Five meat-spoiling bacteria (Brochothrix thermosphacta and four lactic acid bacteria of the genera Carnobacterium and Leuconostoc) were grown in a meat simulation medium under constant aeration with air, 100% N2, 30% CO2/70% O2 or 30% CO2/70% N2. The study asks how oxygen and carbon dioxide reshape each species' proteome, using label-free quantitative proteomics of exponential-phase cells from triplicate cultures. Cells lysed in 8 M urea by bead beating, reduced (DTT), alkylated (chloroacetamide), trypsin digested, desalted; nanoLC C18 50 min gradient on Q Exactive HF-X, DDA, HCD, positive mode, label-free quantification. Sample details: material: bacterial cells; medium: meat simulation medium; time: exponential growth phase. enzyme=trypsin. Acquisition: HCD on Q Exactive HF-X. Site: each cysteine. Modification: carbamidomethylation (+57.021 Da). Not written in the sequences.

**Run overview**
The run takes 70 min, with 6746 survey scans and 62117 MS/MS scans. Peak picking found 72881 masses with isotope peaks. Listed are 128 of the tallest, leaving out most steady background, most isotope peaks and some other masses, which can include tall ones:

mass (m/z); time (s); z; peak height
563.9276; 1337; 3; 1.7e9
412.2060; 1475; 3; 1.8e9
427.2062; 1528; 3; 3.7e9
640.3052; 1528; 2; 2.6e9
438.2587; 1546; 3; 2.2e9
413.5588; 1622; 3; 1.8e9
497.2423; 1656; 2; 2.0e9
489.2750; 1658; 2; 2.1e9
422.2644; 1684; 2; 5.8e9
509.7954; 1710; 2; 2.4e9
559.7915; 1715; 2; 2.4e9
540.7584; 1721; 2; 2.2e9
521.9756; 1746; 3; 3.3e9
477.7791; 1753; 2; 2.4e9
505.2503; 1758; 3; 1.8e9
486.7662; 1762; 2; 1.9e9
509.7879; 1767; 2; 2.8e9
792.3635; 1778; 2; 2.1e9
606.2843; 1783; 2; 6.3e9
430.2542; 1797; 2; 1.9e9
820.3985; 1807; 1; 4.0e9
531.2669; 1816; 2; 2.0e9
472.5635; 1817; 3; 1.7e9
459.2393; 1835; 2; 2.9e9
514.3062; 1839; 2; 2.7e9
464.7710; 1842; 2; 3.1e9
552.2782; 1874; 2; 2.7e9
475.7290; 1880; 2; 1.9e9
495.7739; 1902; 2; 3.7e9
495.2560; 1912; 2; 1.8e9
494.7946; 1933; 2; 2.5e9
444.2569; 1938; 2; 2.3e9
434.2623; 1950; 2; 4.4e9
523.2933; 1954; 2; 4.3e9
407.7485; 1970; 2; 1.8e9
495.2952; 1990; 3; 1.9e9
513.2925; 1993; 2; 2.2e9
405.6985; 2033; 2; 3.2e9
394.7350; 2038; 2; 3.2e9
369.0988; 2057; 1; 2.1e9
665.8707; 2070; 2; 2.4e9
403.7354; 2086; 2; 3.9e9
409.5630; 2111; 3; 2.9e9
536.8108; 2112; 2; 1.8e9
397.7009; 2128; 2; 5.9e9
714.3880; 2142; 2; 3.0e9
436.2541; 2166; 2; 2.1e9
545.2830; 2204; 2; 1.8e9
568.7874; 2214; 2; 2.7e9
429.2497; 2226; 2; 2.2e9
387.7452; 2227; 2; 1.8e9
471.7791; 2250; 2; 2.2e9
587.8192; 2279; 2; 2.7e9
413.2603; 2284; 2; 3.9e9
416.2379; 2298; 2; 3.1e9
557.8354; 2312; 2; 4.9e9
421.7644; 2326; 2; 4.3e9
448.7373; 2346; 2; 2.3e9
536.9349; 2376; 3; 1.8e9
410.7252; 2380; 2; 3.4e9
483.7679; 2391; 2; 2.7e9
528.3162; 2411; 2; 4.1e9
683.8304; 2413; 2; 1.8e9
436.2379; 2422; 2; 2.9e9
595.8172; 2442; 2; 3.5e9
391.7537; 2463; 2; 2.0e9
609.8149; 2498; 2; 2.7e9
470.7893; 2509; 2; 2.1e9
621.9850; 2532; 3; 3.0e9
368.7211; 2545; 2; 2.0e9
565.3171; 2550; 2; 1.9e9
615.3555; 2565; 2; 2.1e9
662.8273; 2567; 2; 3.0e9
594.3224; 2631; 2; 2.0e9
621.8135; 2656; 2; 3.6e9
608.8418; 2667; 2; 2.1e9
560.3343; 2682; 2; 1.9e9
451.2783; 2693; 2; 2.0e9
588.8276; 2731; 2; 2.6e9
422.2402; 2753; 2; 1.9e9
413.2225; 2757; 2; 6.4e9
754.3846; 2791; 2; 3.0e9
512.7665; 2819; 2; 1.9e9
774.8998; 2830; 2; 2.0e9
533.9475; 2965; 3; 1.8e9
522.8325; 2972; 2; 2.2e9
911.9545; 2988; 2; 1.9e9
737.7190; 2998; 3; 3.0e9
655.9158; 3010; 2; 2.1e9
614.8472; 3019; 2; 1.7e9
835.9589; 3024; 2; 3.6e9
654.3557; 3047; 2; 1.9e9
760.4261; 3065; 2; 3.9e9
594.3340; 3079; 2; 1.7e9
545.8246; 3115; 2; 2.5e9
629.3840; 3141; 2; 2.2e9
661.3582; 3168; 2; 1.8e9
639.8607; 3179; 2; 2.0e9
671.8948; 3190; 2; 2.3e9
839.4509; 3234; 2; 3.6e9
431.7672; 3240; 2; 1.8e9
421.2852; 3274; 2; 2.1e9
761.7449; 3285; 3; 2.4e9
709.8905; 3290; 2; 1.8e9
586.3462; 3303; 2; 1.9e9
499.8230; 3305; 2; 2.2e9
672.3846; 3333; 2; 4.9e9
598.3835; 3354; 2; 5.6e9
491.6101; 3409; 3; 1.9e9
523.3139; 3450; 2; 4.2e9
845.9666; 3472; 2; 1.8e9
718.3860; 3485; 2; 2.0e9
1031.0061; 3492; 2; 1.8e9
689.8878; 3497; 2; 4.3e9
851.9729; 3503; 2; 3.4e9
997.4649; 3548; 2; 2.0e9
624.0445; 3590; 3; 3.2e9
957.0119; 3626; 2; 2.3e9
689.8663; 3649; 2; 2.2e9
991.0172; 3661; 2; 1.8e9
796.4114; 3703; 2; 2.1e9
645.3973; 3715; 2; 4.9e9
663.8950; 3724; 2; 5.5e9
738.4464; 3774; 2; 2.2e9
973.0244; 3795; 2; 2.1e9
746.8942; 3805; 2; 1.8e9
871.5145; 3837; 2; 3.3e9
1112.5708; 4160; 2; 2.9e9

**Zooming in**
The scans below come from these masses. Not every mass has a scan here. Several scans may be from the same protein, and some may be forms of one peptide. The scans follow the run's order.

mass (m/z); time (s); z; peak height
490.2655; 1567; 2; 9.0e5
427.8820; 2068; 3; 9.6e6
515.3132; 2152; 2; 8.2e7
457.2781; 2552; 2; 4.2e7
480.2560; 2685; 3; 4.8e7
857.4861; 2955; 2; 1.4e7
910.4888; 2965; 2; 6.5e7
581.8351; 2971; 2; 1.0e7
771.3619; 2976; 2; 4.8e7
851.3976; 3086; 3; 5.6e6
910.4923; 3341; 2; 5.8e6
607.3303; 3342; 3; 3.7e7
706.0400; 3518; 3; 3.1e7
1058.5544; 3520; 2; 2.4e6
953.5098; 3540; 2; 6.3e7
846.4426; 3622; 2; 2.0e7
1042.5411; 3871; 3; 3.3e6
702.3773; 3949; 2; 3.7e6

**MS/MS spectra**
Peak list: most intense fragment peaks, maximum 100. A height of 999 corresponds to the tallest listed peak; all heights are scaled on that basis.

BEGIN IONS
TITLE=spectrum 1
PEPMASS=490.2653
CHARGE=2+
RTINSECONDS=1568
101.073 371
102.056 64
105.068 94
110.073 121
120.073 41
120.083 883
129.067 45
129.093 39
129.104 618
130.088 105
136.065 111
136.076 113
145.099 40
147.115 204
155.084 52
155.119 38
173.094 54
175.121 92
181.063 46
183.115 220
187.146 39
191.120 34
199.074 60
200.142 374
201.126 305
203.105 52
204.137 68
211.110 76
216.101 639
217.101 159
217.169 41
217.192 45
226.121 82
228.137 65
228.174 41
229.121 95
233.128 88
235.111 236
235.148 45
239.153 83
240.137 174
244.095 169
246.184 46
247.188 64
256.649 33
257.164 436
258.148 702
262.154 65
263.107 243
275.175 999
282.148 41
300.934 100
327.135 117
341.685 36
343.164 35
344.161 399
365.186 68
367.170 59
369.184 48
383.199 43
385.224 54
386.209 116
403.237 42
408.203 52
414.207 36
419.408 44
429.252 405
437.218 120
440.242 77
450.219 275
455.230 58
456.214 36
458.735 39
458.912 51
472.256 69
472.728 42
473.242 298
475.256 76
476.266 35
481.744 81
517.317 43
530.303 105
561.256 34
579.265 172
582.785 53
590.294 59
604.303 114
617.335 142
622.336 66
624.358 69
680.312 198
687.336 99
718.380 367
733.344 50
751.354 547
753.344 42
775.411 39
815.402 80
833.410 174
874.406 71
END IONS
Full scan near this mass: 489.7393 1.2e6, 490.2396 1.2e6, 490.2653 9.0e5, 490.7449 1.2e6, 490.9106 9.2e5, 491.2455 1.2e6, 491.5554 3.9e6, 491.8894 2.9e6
Assigned peaks: none made
Suggested sequence: unassigned

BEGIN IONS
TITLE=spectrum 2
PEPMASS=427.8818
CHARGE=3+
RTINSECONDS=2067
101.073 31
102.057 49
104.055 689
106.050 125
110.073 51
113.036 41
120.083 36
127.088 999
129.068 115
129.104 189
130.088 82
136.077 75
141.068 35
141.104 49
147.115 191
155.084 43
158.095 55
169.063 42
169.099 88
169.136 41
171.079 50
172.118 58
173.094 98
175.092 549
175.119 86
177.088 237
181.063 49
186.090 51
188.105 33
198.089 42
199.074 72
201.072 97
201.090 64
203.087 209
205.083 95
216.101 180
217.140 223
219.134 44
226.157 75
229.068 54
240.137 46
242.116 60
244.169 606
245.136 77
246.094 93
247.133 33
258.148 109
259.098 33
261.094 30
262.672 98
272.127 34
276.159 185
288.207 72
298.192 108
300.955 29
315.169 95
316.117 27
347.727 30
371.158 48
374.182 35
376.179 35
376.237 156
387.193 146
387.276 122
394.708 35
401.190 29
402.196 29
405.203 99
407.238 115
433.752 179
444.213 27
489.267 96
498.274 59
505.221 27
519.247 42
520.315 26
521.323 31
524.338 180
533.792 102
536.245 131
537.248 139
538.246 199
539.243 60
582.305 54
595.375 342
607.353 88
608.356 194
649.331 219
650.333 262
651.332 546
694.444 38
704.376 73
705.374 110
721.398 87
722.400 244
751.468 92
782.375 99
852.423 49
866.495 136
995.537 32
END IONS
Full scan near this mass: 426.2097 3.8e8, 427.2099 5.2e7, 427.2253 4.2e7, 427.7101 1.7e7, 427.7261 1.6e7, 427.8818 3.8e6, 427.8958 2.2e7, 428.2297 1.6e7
Assigned peaks:
101.07 Imm-Q
102.06 Imm-E
104.06 Imm-M
120.08 Imm-F
129.10 y1-18
130.09 y1-17
147.12 y1
217.14 a2
245.14 b2
276.16 y4^2+
519.25 y9^2+
852.42 y7
Suggested sequence: MLGQDDAFEKK, 0.75 / MLGQDDAFKEK, 0.10
Probably co-isolated: TNAEDGVAHVIR (3+, m/z 427.90): b2 216.10, y2 288.21, y3 387.28, y4 524.34, y5 595.38, y6 694.44, y7 751.47, y8 866.50, y9 995.54

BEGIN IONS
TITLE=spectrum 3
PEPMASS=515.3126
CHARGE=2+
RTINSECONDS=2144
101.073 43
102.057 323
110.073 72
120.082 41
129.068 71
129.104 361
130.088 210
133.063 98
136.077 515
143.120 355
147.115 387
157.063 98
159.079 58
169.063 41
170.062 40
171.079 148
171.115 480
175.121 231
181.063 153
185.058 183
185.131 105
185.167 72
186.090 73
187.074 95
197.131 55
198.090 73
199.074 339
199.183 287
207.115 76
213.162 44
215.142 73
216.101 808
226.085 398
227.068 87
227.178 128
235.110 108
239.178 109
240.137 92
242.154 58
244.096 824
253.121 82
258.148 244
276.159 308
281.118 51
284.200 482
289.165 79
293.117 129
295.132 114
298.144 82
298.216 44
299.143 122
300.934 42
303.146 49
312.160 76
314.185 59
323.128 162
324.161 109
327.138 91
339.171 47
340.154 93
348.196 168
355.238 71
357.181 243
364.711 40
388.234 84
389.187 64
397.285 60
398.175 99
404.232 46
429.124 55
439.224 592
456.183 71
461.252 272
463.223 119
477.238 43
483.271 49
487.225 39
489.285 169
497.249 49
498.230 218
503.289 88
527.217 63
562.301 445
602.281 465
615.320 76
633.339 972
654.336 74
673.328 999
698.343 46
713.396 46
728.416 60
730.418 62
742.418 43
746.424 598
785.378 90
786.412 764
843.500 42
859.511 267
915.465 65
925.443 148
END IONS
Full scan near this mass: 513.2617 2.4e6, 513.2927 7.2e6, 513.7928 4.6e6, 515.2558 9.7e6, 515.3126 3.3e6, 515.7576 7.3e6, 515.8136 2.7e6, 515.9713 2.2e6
Assigned peaks:
143.12 a2
171.12 b2
175.12 y1
198.09 internal GAS-18
216.10 internal GAS
284.20 b3
298.22 internal IIA
364.71 y8-18^2+
397.29 b4
404.23 y4
461.25 y5
562.30 y6
633.34 y7
728.42 y8-18
746.42 y8
859.51 y9
Suggested sequence: AVIIATGASAR, 0.99
Probably co-isolated: NELAYYEK (2+, m/z 515.25): y1 147.12, b2 244.10, y2 276.16, b3 357.18, y3 439.22, y5 673.33, y6 786.41

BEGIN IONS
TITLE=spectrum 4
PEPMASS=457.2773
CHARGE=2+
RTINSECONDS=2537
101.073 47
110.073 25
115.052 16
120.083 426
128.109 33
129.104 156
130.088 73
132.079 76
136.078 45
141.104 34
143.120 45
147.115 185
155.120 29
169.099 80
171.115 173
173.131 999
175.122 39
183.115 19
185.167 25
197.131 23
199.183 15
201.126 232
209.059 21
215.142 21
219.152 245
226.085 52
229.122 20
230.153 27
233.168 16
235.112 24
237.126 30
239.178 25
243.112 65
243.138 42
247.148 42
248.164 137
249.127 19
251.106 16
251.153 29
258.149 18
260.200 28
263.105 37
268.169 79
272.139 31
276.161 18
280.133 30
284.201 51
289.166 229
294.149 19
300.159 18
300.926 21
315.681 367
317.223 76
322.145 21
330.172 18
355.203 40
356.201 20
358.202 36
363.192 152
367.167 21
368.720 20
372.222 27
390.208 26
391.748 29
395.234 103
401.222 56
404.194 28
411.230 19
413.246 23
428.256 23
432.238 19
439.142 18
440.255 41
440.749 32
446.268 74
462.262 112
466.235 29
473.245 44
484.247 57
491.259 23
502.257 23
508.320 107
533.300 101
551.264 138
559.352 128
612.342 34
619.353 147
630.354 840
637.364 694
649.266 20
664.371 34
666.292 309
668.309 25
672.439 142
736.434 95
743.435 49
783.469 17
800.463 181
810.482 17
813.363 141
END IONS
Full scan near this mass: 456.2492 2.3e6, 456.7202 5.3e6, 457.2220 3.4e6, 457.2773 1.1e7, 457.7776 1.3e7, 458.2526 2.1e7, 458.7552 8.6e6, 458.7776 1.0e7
Assigned peaks:
129.10 y1-18
130.09 y1-17
143.12 a2
147.12 y1
171.12 b2
258.15 y2-18
268.17 internal GLP
276.16 y2
284.20 b3
315.68 y6^2+
355.20 internal PAVS
363.19 y3
372.22 y7^2+
462.26 y4
484.25 internal PAVSE
533.30 y5
612.34 y6-18
630.35 y6
743.44 y7
800.46 y8
Suggested sequence: LGLPAVSEK, 0.99
Probably co-isolated: VFDFDNR (2+, m/z 456.72): y1 175.12, b2 247.15, y2 289.17, y3 404.19, y4 551.26, y5 666.29, y6 813.36

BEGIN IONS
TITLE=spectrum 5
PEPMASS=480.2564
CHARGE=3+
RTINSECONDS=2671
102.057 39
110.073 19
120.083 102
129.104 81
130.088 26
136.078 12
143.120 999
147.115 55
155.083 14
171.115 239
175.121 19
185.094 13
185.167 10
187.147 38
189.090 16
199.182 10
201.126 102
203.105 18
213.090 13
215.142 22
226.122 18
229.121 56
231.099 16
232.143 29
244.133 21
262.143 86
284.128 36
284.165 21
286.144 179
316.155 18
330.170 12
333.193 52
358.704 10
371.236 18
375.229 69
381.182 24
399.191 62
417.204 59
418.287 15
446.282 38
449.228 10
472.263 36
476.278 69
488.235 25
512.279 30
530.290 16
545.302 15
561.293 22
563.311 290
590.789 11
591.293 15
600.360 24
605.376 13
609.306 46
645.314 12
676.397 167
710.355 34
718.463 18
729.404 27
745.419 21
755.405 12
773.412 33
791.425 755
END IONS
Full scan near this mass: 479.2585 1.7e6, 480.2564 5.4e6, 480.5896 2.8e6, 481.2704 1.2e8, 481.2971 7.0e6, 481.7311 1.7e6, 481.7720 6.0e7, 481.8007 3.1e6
Assigned peaks: none made
Suggested sequence: no reliable match

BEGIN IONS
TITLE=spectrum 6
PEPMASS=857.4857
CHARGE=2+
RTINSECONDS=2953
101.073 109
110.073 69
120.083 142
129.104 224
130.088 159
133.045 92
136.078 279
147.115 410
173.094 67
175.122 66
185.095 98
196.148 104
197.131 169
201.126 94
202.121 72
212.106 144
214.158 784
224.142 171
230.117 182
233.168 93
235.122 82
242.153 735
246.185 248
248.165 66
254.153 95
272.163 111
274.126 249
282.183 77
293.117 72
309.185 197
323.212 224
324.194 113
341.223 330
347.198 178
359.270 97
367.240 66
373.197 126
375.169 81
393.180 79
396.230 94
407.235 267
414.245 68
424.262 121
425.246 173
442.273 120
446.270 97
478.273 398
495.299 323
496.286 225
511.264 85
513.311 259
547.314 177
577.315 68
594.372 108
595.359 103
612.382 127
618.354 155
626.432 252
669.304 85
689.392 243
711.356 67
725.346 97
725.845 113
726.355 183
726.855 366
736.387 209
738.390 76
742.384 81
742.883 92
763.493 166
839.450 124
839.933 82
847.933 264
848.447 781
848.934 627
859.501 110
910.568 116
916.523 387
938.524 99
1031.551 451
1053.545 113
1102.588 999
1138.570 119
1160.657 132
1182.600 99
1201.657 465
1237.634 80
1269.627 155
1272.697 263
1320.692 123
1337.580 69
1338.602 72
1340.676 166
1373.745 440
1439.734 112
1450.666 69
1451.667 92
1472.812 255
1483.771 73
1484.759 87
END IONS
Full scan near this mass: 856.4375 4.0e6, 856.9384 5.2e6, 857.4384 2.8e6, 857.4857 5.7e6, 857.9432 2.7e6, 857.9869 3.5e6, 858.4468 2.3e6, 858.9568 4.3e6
Assigned peaks:
101.07 a1
129.10 y1-18
130.09 y1-17
147.12 y1
173.09 internal TA
201.13 internal VT
214.16 a2
224.14 b2-18
242.15 b2
254.15 internal VTA-18
272.16 internal VTA
323.21 b3-18
324.19 b3-17
341.22 b3
347.20 y3
424.26 b4-18
425.25 b4-17
442.27 b4
446.27 y4
495.30 b5-18
496.29 b5-17
513.31 b5
547.31 y5
594.37 b6-18
595.36 b6-17
612.38 b6
618.35 y6
689.39 y7
859.50 y9
916.52 y10
1031.55 y11
1102.59 y12
1201.66 y13
1272.70 y14
1373.75 y15
1472.81 y16
Suggested sequence: QIVTAVADGGIAATVAEK, 0.99

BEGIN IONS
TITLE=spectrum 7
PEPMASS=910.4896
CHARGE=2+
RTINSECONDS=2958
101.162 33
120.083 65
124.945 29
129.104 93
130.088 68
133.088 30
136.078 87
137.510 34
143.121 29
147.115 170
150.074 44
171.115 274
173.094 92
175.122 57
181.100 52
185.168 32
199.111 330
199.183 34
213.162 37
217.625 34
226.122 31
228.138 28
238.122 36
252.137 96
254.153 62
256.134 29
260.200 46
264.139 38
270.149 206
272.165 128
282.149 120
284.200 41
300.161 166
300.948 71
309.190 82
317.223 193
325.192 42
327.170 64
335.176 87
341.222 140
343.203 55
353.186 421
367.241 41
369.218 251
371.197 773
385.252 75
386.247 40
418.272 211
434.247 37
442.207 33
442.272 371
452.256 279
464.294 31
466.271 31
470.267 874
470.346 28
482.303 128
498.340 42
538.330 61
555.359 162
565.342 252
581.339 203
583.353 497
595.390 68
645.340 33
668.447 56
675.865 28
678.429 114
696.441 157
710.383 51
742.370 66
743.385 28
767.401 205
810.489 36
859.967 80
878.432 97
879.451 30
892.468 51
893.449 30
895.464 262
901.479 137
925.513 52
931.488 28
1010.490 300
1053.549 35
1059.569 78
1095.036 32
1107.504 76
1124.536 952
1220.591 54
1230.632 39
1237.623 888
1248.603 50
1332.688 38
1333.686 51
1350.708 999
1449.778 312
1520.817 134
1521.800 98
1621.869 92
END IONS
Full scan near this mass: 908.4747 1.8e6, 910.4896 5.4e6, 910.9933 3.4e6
Assigned peaks:
129.10 y1-18
130.09 y1-17
136.08 Imm-Y
147.12 y1
171.12 a2
173.09 internal TA
181.10 b2-18
185.17 internal VL-28
199.11 b2
213.16 internal VL
228.14 internal LN
252.14 internal PTA-18
260.20 y2
270.15 internal PTA
272.17 a3
282.15 b3-18
284.20 internal AVL
300.16 b3
317.22 y3
341.22 internal LLN
343.20 a4
353.19 b4-18
369.22 internal PTAV
371.20 b4
385.25 internal TAVL
418.27 y4
442.27 a5
452.26 b5-18
470.27 b5
482.30 internal PTAVL
555.36 a6
565.34 b6-18
581.34 y5
583.35 b6
595.39 internal PTAVLL
668.45 a7
675.87 y12^2+
678.43 b7-18
696.44 b7
710.38 y6
767.40 y7
810.49 b8
859.97 y16^2+
878.43 y8-17
895.46 y8
901.48 precursor-18^2+
925.51 b9
1010.49 y9
1107.50 y10-17
1124.54 y10
1220.59 y11-17
1237.62 y11
1332.69 y12-18
1333.69 y12-17
1350.71 y12
1449.78 y13
1520.82 y14
1621.87 y15
Suggested sequence: TPTAVLLNDQGEYTGIK, 0.99

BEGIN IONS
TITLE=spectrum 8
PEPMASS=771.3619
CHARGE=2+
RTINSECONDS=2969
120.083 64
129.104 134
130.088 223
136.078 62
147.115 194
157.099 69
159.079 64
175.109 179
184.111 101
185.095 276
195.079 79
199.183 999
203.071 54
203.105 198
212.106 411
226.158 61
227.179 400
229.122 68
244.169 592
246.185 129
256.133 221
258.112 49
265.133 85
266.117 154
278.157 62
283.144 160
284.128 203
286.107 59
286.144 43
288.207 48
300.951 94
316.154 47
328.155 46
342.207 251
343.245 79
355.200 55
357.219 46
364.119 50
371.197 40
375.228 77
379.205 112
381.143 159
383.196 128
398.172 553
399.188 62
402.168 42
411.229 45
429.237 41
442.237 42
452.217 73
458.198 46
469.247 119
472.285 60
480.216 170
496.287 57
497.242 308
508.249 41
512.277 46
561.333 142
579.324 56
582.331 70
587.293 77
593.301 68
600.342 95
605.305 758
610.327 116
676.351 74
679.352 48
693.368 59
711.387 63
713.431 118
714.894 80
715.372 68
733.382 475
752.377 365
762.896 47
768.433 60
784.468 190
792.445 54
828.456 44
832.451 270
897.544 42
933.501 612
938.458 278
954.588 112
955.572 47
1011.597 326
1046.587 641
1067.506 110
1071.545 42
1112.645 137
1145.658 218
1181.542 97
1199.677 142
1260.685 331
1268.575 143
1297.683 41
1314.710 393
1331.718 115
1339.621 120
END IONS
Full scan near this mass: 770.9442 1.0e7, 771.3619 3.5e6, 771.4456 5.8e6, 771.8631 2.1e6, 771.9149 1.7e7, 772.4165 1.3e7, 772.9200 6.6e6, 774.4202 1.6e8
Assigned peaks:
120.08 Imm-F
129.10 y1-18
130.09 y1-17
147.12 y1
175.11 a2
185.10 b2-18
203.11 b2
256.13 b3-18
278.16 y2
328.16 internal PET
379.21 y3
402.17 internal ASNE
458.20 b5-17
508.25 y4
587.29 y5-18
605.31 y5
752.38 y6
938.46 y7
1067.51 y8
1181.54 y9
1268.58 y10
1339.62 y11
Suggested sequence: TTASNEWFPETMK, 0.99
Probably co-isolated: NPADVLTVGDSVEVK (2+, m/z 771.91): b2 212.11, y2 246.19, b3 283.14, y3 375.23, b4 398.17, b5 497.24, y5 561.33, b6 610.33, y7 733.38, y8 832.45, y9 933.50, y10 1046.59, y11 1145.66, y12 1260.69, y13 1331.72

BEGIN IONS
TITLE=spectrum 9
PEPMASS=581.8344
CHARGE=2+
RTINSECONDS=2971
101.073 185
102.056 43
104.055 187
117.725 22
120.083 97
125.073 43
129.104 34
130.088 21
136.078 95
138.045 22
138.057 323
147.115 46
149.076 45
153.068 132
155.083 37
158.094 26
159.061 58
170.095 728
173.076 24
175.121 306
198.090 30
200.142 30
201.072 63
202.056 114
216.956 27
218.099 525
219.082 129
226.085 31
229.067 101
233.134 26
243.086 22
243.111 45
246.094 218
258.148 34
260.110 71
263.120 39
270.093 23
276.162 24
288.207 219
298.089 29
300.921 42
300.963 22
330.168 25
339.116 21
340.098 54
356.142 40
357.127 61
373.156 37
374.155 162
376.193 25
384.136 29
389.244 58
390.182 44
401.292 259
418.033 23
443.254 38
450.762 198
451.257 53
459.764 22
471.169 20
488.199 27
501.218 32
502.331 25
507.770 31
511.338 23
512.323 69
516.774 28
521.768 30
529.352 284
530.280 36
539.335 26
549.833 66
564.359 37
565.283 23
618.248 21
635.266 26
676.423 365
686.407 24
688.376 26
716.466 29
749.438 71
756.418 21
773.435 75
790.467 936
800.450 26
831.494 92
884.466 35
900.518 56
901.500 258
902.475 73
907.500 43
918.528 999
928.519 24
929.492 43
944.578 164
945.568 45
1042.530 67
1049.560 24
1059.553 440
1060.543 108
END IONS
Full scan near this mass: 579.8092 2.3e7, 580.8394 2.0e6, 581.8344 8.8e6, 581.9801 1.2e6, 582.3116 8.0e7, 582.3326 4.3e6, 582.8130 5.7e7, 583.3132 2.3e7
Assigned peaks:
102.06 Imm-E
104.06 Imm-M
129.10 y1-18
130.09 y1-17
147.12 y1
155.08 b2-64
201.07 b2-18
219.08 b2
258.15 y2-18
276.16 y2
389.24 y3
502.33 y4
549.83 precursor-64^2+
716.47 y6
831.49 y7
944.58 y8
Suggested sequence: AM[+15.9949]LDTLIIEK, 0.90
Probably co-isolated: NMQNFQLLR (2+, m/z 582.31): y1 175.12, b2 246.09, y2 288.21, b3 374.16, y3 401.29, b4 488.20, y4 529.35, b5 635.27, y5 676.42, y6 790.47, y7 918.53

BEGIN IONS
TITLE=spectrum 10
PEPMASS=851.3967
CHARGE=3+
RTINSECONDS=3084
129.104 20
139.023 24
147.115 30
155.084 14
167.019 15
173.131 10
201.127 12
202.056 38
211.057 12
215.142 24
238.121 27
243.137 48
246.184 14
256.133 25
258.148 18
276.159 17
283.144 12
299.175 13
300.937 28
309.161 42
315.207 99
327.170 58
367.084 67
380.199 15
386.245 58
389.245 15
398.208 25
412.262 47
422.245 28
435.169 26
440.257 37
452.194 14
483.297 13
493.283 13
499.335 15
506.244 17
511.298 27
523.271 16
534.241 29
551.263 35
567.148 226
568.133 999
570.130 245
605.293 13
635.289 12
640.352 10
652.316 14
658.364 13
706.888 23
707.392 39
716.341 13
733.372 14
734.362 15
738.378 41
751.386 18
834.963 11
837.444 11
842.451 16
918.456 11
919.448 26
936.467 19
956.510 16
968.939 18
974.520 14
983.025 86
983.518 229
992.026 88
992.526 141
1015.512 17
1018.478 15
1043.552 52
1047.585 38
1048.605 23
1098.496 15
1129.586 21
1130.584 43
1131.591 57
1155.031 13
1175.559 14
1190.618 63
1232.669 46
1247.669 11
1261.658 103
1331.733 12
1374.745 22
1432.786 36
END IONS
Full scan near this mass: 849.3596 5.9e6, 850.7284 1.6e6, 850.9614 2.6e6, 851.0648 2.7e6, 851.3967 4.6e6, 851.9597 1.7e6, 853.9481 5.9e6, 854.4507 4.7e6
Assigned peaks:
215.14 a2
243.14 b2
605.29 y5
918.46 y8
968.94 y16^2+
1015.51 y9
1018.48 y17^2+
1098.50 y18^2+
1155.03 y19^2+
1175.56 y10
Suggested sequence: IEICVSLTCHYCPDVVAACQR at M+1, 0.85

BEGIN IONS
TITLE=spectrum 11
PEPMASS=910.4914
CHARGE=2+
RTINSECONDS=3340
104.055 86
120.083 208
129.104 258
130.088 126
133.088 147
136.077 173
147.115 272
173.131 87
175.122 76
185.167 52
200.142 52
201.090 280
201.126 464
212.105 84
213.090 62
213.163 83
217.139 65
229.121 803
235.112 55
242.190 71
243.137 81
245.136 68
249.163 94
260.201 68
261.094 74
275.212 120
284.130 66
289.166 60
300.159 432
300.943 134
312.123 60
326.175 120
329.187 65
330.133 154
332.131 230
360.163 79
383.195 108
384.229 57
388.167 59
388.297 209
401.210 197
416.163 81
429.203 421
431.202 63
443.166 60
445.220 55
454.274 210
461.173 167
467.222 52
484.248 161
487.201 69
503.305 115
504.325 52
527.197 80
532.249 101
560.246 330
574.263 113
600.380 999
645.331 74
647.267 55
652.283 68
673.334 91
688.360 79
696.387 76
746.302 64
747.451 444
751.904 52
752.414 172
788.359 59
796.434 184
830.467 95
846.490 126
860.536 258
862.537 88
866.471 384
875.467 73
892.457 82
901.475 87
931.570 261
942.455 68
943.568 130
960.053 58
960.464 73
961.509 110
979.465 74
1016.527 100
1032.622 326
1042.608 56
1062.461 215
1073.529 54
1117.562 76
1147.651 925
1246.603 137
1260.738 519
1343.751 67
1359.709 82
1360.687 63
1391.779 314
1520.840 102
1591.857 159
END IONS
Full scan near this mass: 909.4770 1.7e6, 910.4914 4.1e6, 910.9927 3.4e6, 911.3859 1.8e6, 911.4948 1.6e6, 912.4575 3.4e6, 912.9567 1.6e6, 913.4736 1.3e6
Assigned peaks:
104.06 Imm-M
120.08 Imm-F
129.10 y1-18
130.09 y1-17
147.12 y1
201.09 internal EA
201.13 a2
213.09 internal PD
217.14 internal MI-28
229.12 b2
242.19 internal LK
245.14 internal MI
261.09 internal EM
275.21 y2
300.16 b3
312.12 internal EAE-18
326.18 internal PDL
330.13 internal EAE
332.13 internal AEM
360.16 internal MID
388.30 y3
401.21 a4
429.20 b4
445.22 internal AEMI
454.27 internal PDLK
461.17 internal EAEM
532.25 a5
560.25 b5
600.38 y5
645.33 a6
673.33 b6
696.39 y12^2+
747.45 y6
751.90 y13-18^2+
788.36 b7
796.43 y14^2+
860.54 y7
931.57 y8
1032.62 y9
1073.53 b10
1147.65 y10
1260.74 y11
1391.78 y12
1591.86 y14
Suggested sequence: VEAEMIDTALFPDLKK, 0.99

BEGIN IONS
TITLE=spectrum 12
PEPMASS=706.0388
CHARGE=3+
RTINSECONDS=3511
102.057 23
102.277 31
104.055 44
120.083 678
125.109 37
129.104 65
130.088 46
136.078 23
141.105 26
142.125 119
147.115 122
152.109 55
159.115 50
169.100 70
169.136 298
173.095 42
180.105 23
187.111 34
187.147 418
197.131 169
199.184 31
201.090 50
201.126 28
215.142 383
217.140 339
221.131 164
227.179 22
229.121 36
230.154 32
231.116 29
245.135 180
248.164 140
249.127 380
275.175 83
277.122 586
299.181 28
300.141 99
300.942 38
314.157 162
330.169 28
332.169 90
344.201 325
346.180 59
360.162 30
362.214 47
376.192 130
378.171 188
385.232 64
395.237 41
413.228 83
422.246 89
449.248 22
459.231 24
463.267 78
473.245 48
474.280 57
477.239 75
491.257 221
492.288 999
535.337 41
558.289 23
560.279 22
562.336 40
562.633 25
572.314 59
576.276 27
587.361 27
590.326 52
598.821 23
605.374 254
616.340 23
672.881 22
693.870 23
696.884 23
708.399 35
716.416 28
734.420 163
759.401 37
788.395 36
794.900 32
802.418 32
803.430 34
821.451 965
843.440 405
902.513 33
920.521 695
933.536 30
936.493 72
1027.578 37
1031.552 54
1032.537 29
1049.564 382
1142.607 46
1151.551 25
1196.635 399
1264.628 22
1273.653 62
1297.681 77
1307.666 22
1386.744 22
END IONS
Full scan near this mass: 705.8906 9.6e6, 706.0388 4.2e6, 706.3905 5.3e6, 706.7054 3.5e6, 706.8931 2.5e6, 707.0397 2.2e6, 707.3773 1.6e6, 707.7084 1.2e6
Assigned peaks:
104.06 Imm-M
120.08 Imm-F
129.10 y1-18
130.09 y1-17
147.12 y1
201.13 y2-17
217.14 a2
245.14 b2
275.18 y3
300.14 internal PAM
314.16 b3-18
332.17 b3
360.16 internal IMD
413.23 b4-18
422.25 y4
535.34 y5
693.87 y12^2+
759.40 y13^2+
794.90 y14^2+
843.44 y15^2+
936.49 y17^2+
1027.58 y9
1142.61 y10
1273.65 y11
1386.74 y12
Suggested sequence: IMSVPAMIMDHQQVIFGAK, 0.99
Probably co-isolated: LTFEVSELPFTK (2+, m/z 705.89): b2 215.14, y2 248.16, b3 362.21, y3 395.24, b4 491.26, y4 492.29, b5 590.33, y5 605.37, y6 734.42, y7 821.45, y8 920.52, y9 1049.56, y10 1196.64, y11 1297.68

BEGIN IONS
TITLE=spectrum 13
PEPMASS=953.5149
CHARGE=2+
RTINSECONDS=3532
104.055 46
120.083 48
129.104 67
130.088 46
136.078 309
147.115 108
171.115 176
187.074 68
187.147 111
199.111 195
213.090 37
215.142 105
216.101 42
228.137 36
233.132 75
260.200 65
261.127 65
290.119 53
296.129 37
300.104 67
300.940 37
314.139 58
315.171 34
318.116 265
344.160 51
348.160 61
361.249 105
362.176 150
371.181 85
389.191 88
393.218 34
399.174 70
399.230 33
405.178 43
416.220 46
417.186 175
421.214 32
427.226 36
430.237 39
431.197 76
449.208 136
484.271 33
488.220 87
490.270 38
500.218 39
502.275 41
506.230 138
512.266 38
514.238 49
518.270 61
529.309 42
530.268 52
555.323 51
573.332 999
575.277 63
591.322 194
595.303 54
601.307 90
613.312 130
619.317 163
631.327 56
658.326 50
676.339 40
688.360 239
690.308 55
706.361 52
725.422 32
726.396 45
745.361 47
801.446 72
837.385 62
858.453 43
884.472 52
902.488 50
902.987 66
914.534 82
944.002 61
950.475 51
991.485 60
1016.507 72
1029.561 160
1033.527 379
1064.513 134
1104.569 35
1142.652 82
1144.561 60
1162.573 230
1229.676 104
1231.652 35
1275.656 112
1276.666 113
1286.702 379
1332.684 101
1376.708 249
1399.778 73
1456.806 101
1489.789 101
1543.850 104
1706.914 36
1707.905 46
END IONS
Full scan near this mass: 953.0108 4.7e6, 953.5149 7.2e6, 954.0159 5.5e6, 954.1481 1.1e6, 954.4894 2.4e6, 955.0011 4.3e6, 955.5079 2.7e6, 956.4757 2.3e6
Assigned peaks:
120.08 Imm-F
129.10 y1-18
130.09 y1-17
147.12 y1
187.15 a2
215.14 b2
315.17 y3-18
430.24 b4
512.27 b5-17
529.31 b5
575.28 y5
690.31 y6
725.42 b7-18
726.40 b7-17
837.39 y7
950.48 y8
1064.51 y9
1276.67 y11
Suggested sequence: LTTNVTIVNLFDQNDAK, 0.45 / LTTNVTLVNLFDQNDAK, 0.45
Probably co-isolated: EGMVITIEPMVNTGTWK (2+, m/z 953.49): b2 187.07, b3 318.12, b4 417.19, b5 530.27, y6 706.36, y9 1033.53, y10 1162.57, y11 1275.66, y12 1376.71, y13 1489.79

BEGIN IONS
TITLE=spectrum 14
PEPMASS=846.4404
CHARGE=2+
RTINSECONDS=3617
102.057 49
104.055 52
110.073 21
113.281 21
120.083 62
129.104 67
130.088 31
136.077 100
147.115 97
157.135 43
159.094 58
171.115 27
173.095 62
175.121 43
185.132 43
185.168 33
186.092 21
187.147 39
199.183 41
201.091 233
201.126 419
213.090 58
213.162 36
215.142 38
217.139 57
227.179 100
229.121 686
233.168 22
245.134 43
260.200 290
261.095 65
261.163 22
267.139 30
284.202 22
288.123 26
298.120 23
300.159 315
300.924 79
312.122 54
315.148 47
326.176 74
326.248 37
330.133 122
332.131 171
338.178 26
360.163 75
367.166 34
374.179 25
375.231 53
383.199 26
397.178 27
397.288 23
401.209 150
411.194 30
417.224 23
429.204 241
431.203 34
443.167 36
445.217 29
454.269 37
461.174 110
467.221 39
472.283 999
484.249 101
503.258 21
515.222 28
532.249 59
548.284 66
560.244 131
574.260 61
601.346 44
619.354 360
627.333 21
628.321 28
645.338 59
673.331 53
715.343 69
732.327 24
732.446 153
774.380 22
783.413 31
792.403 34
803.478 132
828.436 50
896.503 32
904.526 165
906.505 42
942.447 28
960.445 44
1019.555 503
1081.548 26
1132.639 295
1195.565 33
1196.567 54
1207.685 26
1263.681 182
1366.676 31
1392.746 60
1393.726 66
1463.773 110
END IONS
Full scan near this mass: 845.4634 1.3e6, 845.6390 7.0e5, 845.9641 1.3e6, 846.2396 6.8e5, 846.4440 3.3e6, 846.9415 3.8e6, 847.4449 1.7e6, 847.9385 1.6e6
Compared with scan 11, this peptide measures about 128.10 Da lighter. The peaks in common include scan 11's b2, b3, b4, b5, b6 and y1. Moved by the same mass: scan 11's y3 to 260.20 (y2 here), y5 to 472.28 (y4 here), y6 to 619.35 (y5 here), y7 to 732.45 (y6 here), y8 to 803.48 (y7 here).
Assigned peaks:
102.06 Imm-E
104.06 Imm-M
120.08 Imm-F
129.10 y1-18
130.09 y1-17
147.12 y1
157.14 internal AL-28
173.10 internal TA
185.13 internal AL
201.09 internal EA
201.13 a2
213.09 internal PD
217.14 internal MI-28
229.12 b2
233.17 internal LF-28
245.13 internal MI
260.20 y2
261.10 internal EM
261.16 internal LF
288.12 internal DTA
300.16 b3
312.12 internal EAE-18
326.18 internal PDL
330.13 internal EAE
332.13 internal AEM
360.16 internal MID
374.18 internal EMI
375.23 y3
401.21 a4
411.19 b4-18
429.20 b4
445.22 internal AEMI
454.27 y4-18
461.17 internal EAEM
472.28 y4
532.25 a5
560.24 b5
601.35 y5-18
619.35 y5
645.34 a6
673.33 b6
732.45 y6
803.48 y7
904.53 y8
960.45 b9
1019.56 y9
1132.64 y10
1263.68 y11
1463.77 y13
Suggested sequence: VEAEMIDTALFPDLK, 0.99

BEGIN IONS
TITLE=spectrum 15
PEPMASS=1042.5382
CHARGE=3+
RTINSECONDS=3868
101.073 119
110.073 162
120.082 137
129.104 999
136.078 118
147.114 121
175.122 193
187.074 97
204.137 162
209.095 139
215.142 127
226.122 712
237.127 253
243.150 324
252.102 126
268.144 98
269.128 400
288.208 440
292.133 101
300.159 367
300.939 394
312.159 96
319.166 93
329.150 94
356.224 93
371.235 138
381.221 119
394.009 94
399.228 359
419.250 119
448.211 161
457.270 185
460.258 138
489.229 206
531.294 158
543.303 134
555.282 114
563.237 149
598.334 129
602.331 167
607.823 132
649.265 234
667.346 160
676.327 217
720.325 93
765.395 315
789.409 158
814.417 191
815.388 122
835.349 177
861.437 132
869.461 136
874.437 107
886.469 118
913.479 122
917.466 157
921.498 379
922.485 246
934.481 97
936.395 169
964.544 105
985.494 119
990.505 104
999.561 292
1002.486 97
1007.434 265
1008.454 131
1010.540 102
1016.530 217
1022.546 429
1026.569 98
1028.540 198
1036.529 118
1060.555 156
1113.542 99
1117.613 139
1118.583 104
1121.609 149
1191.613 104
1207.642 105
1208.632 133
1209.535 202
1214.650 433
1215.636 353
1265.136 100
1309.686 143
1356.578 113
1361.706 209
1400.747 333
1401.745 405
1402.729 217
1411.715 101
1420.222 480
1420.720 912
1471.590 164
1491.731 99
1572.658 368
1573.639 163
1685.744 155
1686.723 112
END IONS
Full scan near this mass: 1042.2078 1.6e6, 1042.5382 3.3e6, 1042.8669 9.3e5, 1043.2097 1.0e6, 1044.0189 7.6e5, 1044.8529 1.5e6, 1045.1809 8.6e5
Assigned peaks:
101.07 Imm-Q
120.08 Imm-F
136.08 Imm-Y
175.12 y1
215.14 a2
288.21 y2
356.22 b3
457.27 b4
460.26 y4
531.29 y5
602.33 y6
765.40 y7
869.46 b8-17
886.47 b8
921.50 y9
999.56 b9
1022.55 y10
1121.61 y11
1191.61 y12-17
1208.63 y12
1309.69 y13
1420.72 y14-18
Suggested sequence: IELTPQGFIPTN[+0.9840]ELMETSVTGVYAAGDLR at M+2, 0.80 / IELTPQGFIPTNELMETSVTGVYAAGDLR at M+3, 0.10

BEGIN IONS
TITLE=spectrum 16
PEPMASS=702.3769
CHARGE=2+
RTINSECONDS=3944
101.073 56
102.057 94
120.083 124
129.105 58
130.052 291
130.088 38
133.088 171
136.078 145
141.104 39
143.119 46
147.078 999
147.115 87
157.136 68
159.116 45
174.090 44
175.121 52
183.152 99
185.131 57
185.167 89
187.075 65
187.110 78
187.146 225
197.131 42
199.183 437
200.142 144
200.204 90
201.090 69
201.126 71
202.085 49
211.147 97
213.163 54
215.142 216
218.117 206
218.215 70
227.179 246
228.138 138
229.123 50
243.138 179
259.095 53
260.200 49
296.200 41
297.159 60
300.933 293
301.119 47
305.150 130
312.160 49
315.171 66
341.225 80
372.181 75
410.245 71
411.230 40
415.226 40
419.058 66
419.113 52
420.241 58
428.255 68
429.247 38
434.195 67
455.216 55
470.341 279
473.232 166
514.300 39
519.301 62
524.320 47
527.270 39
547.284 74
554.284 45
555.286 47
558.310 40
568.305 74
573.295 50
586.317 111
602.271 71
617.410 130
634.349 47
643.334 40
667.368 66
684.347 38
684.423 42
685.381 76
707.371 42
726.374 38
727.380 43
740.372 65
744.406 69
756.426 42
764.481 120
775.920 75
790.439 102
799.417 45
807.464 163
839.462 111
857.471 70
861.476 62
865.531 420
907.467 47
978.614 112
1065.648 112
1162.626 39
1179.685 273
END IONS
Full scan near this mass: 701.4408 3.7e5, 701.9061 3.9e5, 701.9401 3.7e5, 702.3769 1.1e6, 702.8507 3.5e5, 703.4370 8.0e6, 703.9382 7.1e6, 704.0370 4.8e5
Assigned peaks:
101.07 Imm-Q
102.06 Imm-E
130.05 y1-17
147.08 y1
187.15 a2
197.13 b2-18
201.09 y2-17
215.14 b2
218.12 y2
305.15 y3
372.18 internal LEE
415.23 internal TALE
434.20 y4
455.22 b4-18
473.23 b4
547.28 y5
568.31 b5-18
586.32 b5
685.38 b6
839.46 b8-18
857.47 b8
Suggested sequence: TLEEIVTALESAQ, 0.99

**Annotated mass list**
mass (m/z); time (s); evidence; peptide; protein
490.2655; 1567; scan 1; no label; -
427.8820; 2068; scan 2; MLGQDDAFEKK (uncertain); FAD-dependent oxidoreductase (A0AAW8R738), if the peptide is right
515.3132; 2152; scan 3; AVIIATGASAR; FAD-dependent oxidoreductase (A0AAW8R738)
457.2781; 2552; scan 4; LGLPAVSEK; FAD-dependent oxidoreductase (A0AAW8R738)
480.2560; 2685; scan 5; no label; -
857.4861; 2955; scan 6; QIVTAVADGGIAATVAEK; FAD-dependent oxidoreductase (A0AAW8R738)
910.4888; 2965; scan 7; TPTAVLLNDQGEYTGIK; FAD-dependent oxidoreductase (A0AAW8R738)
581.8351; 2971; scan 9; AM[+15.9949]LDTLIIEK; FAD-dependent oxidoreductase (A0AAW8R738)
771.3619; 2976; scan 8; TTASNEWFPETMK; FAD-dependent oxidoreductase (A0AAW8R738)
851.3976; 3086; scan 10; IEICVSLTCHYCPDVVAACQR at M+1; FAD-dependent oxidoreductase (A0AAW8R738)
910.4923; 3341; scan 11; VEAEMIDTALFPDLKK; FAD-dependent oxidoreductase (A0AAW8R738)
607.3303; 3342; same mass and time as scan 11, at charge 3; VEAEMIDTALFPDLKK; FAD-dependent oxidoreductase (A0AAW8R738)
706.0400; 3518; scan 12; IMSVPAMIMDHQQVIFGAK; FAD-dependent oxidoreductase (A0AAW8R738)
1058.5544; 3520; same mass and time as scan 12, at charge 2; IMSVPAMIMDHQQVIFGAK; FAD-dependent oxidoreductase (A0AAW8R738)
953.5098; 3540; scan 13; LTTNVTIVNLFDQNDAK (I or L uncertain); FAD-dependent oxidoreductase (A0AAW8R738)
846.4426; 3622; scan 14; VEAEMIDTALFPDLK; FAD-dependent oxidoreductase (A0AAW8R738)
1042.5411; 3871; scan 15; IELTPQGFIPTN[+0.9840]ELMETSVTGVYAAGDLR at M+2 (uncertain); FAD-dependent oxidoreductase (A0AAW8R738)
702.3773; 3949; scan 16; TLEEIVTALESAQ; FAD-dependent oxidoreductase (A0AAW8R738)

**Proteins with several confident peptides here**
- Scans 3, 4, 6, 7, 8, 9, 10, 11, 12, 13, 14, 15 and 16: 13 peptides of FAD-dependent oxidoreductase (MX635_02485, A0AAW8R738). These scans cover residues 27-36, 106-116, 256-284, 290-307, 316-324, 346-358, 368-384, 424-440, 483-503, 511-526 and 530-561 of its 561 residues. Scan 2 may belong here too.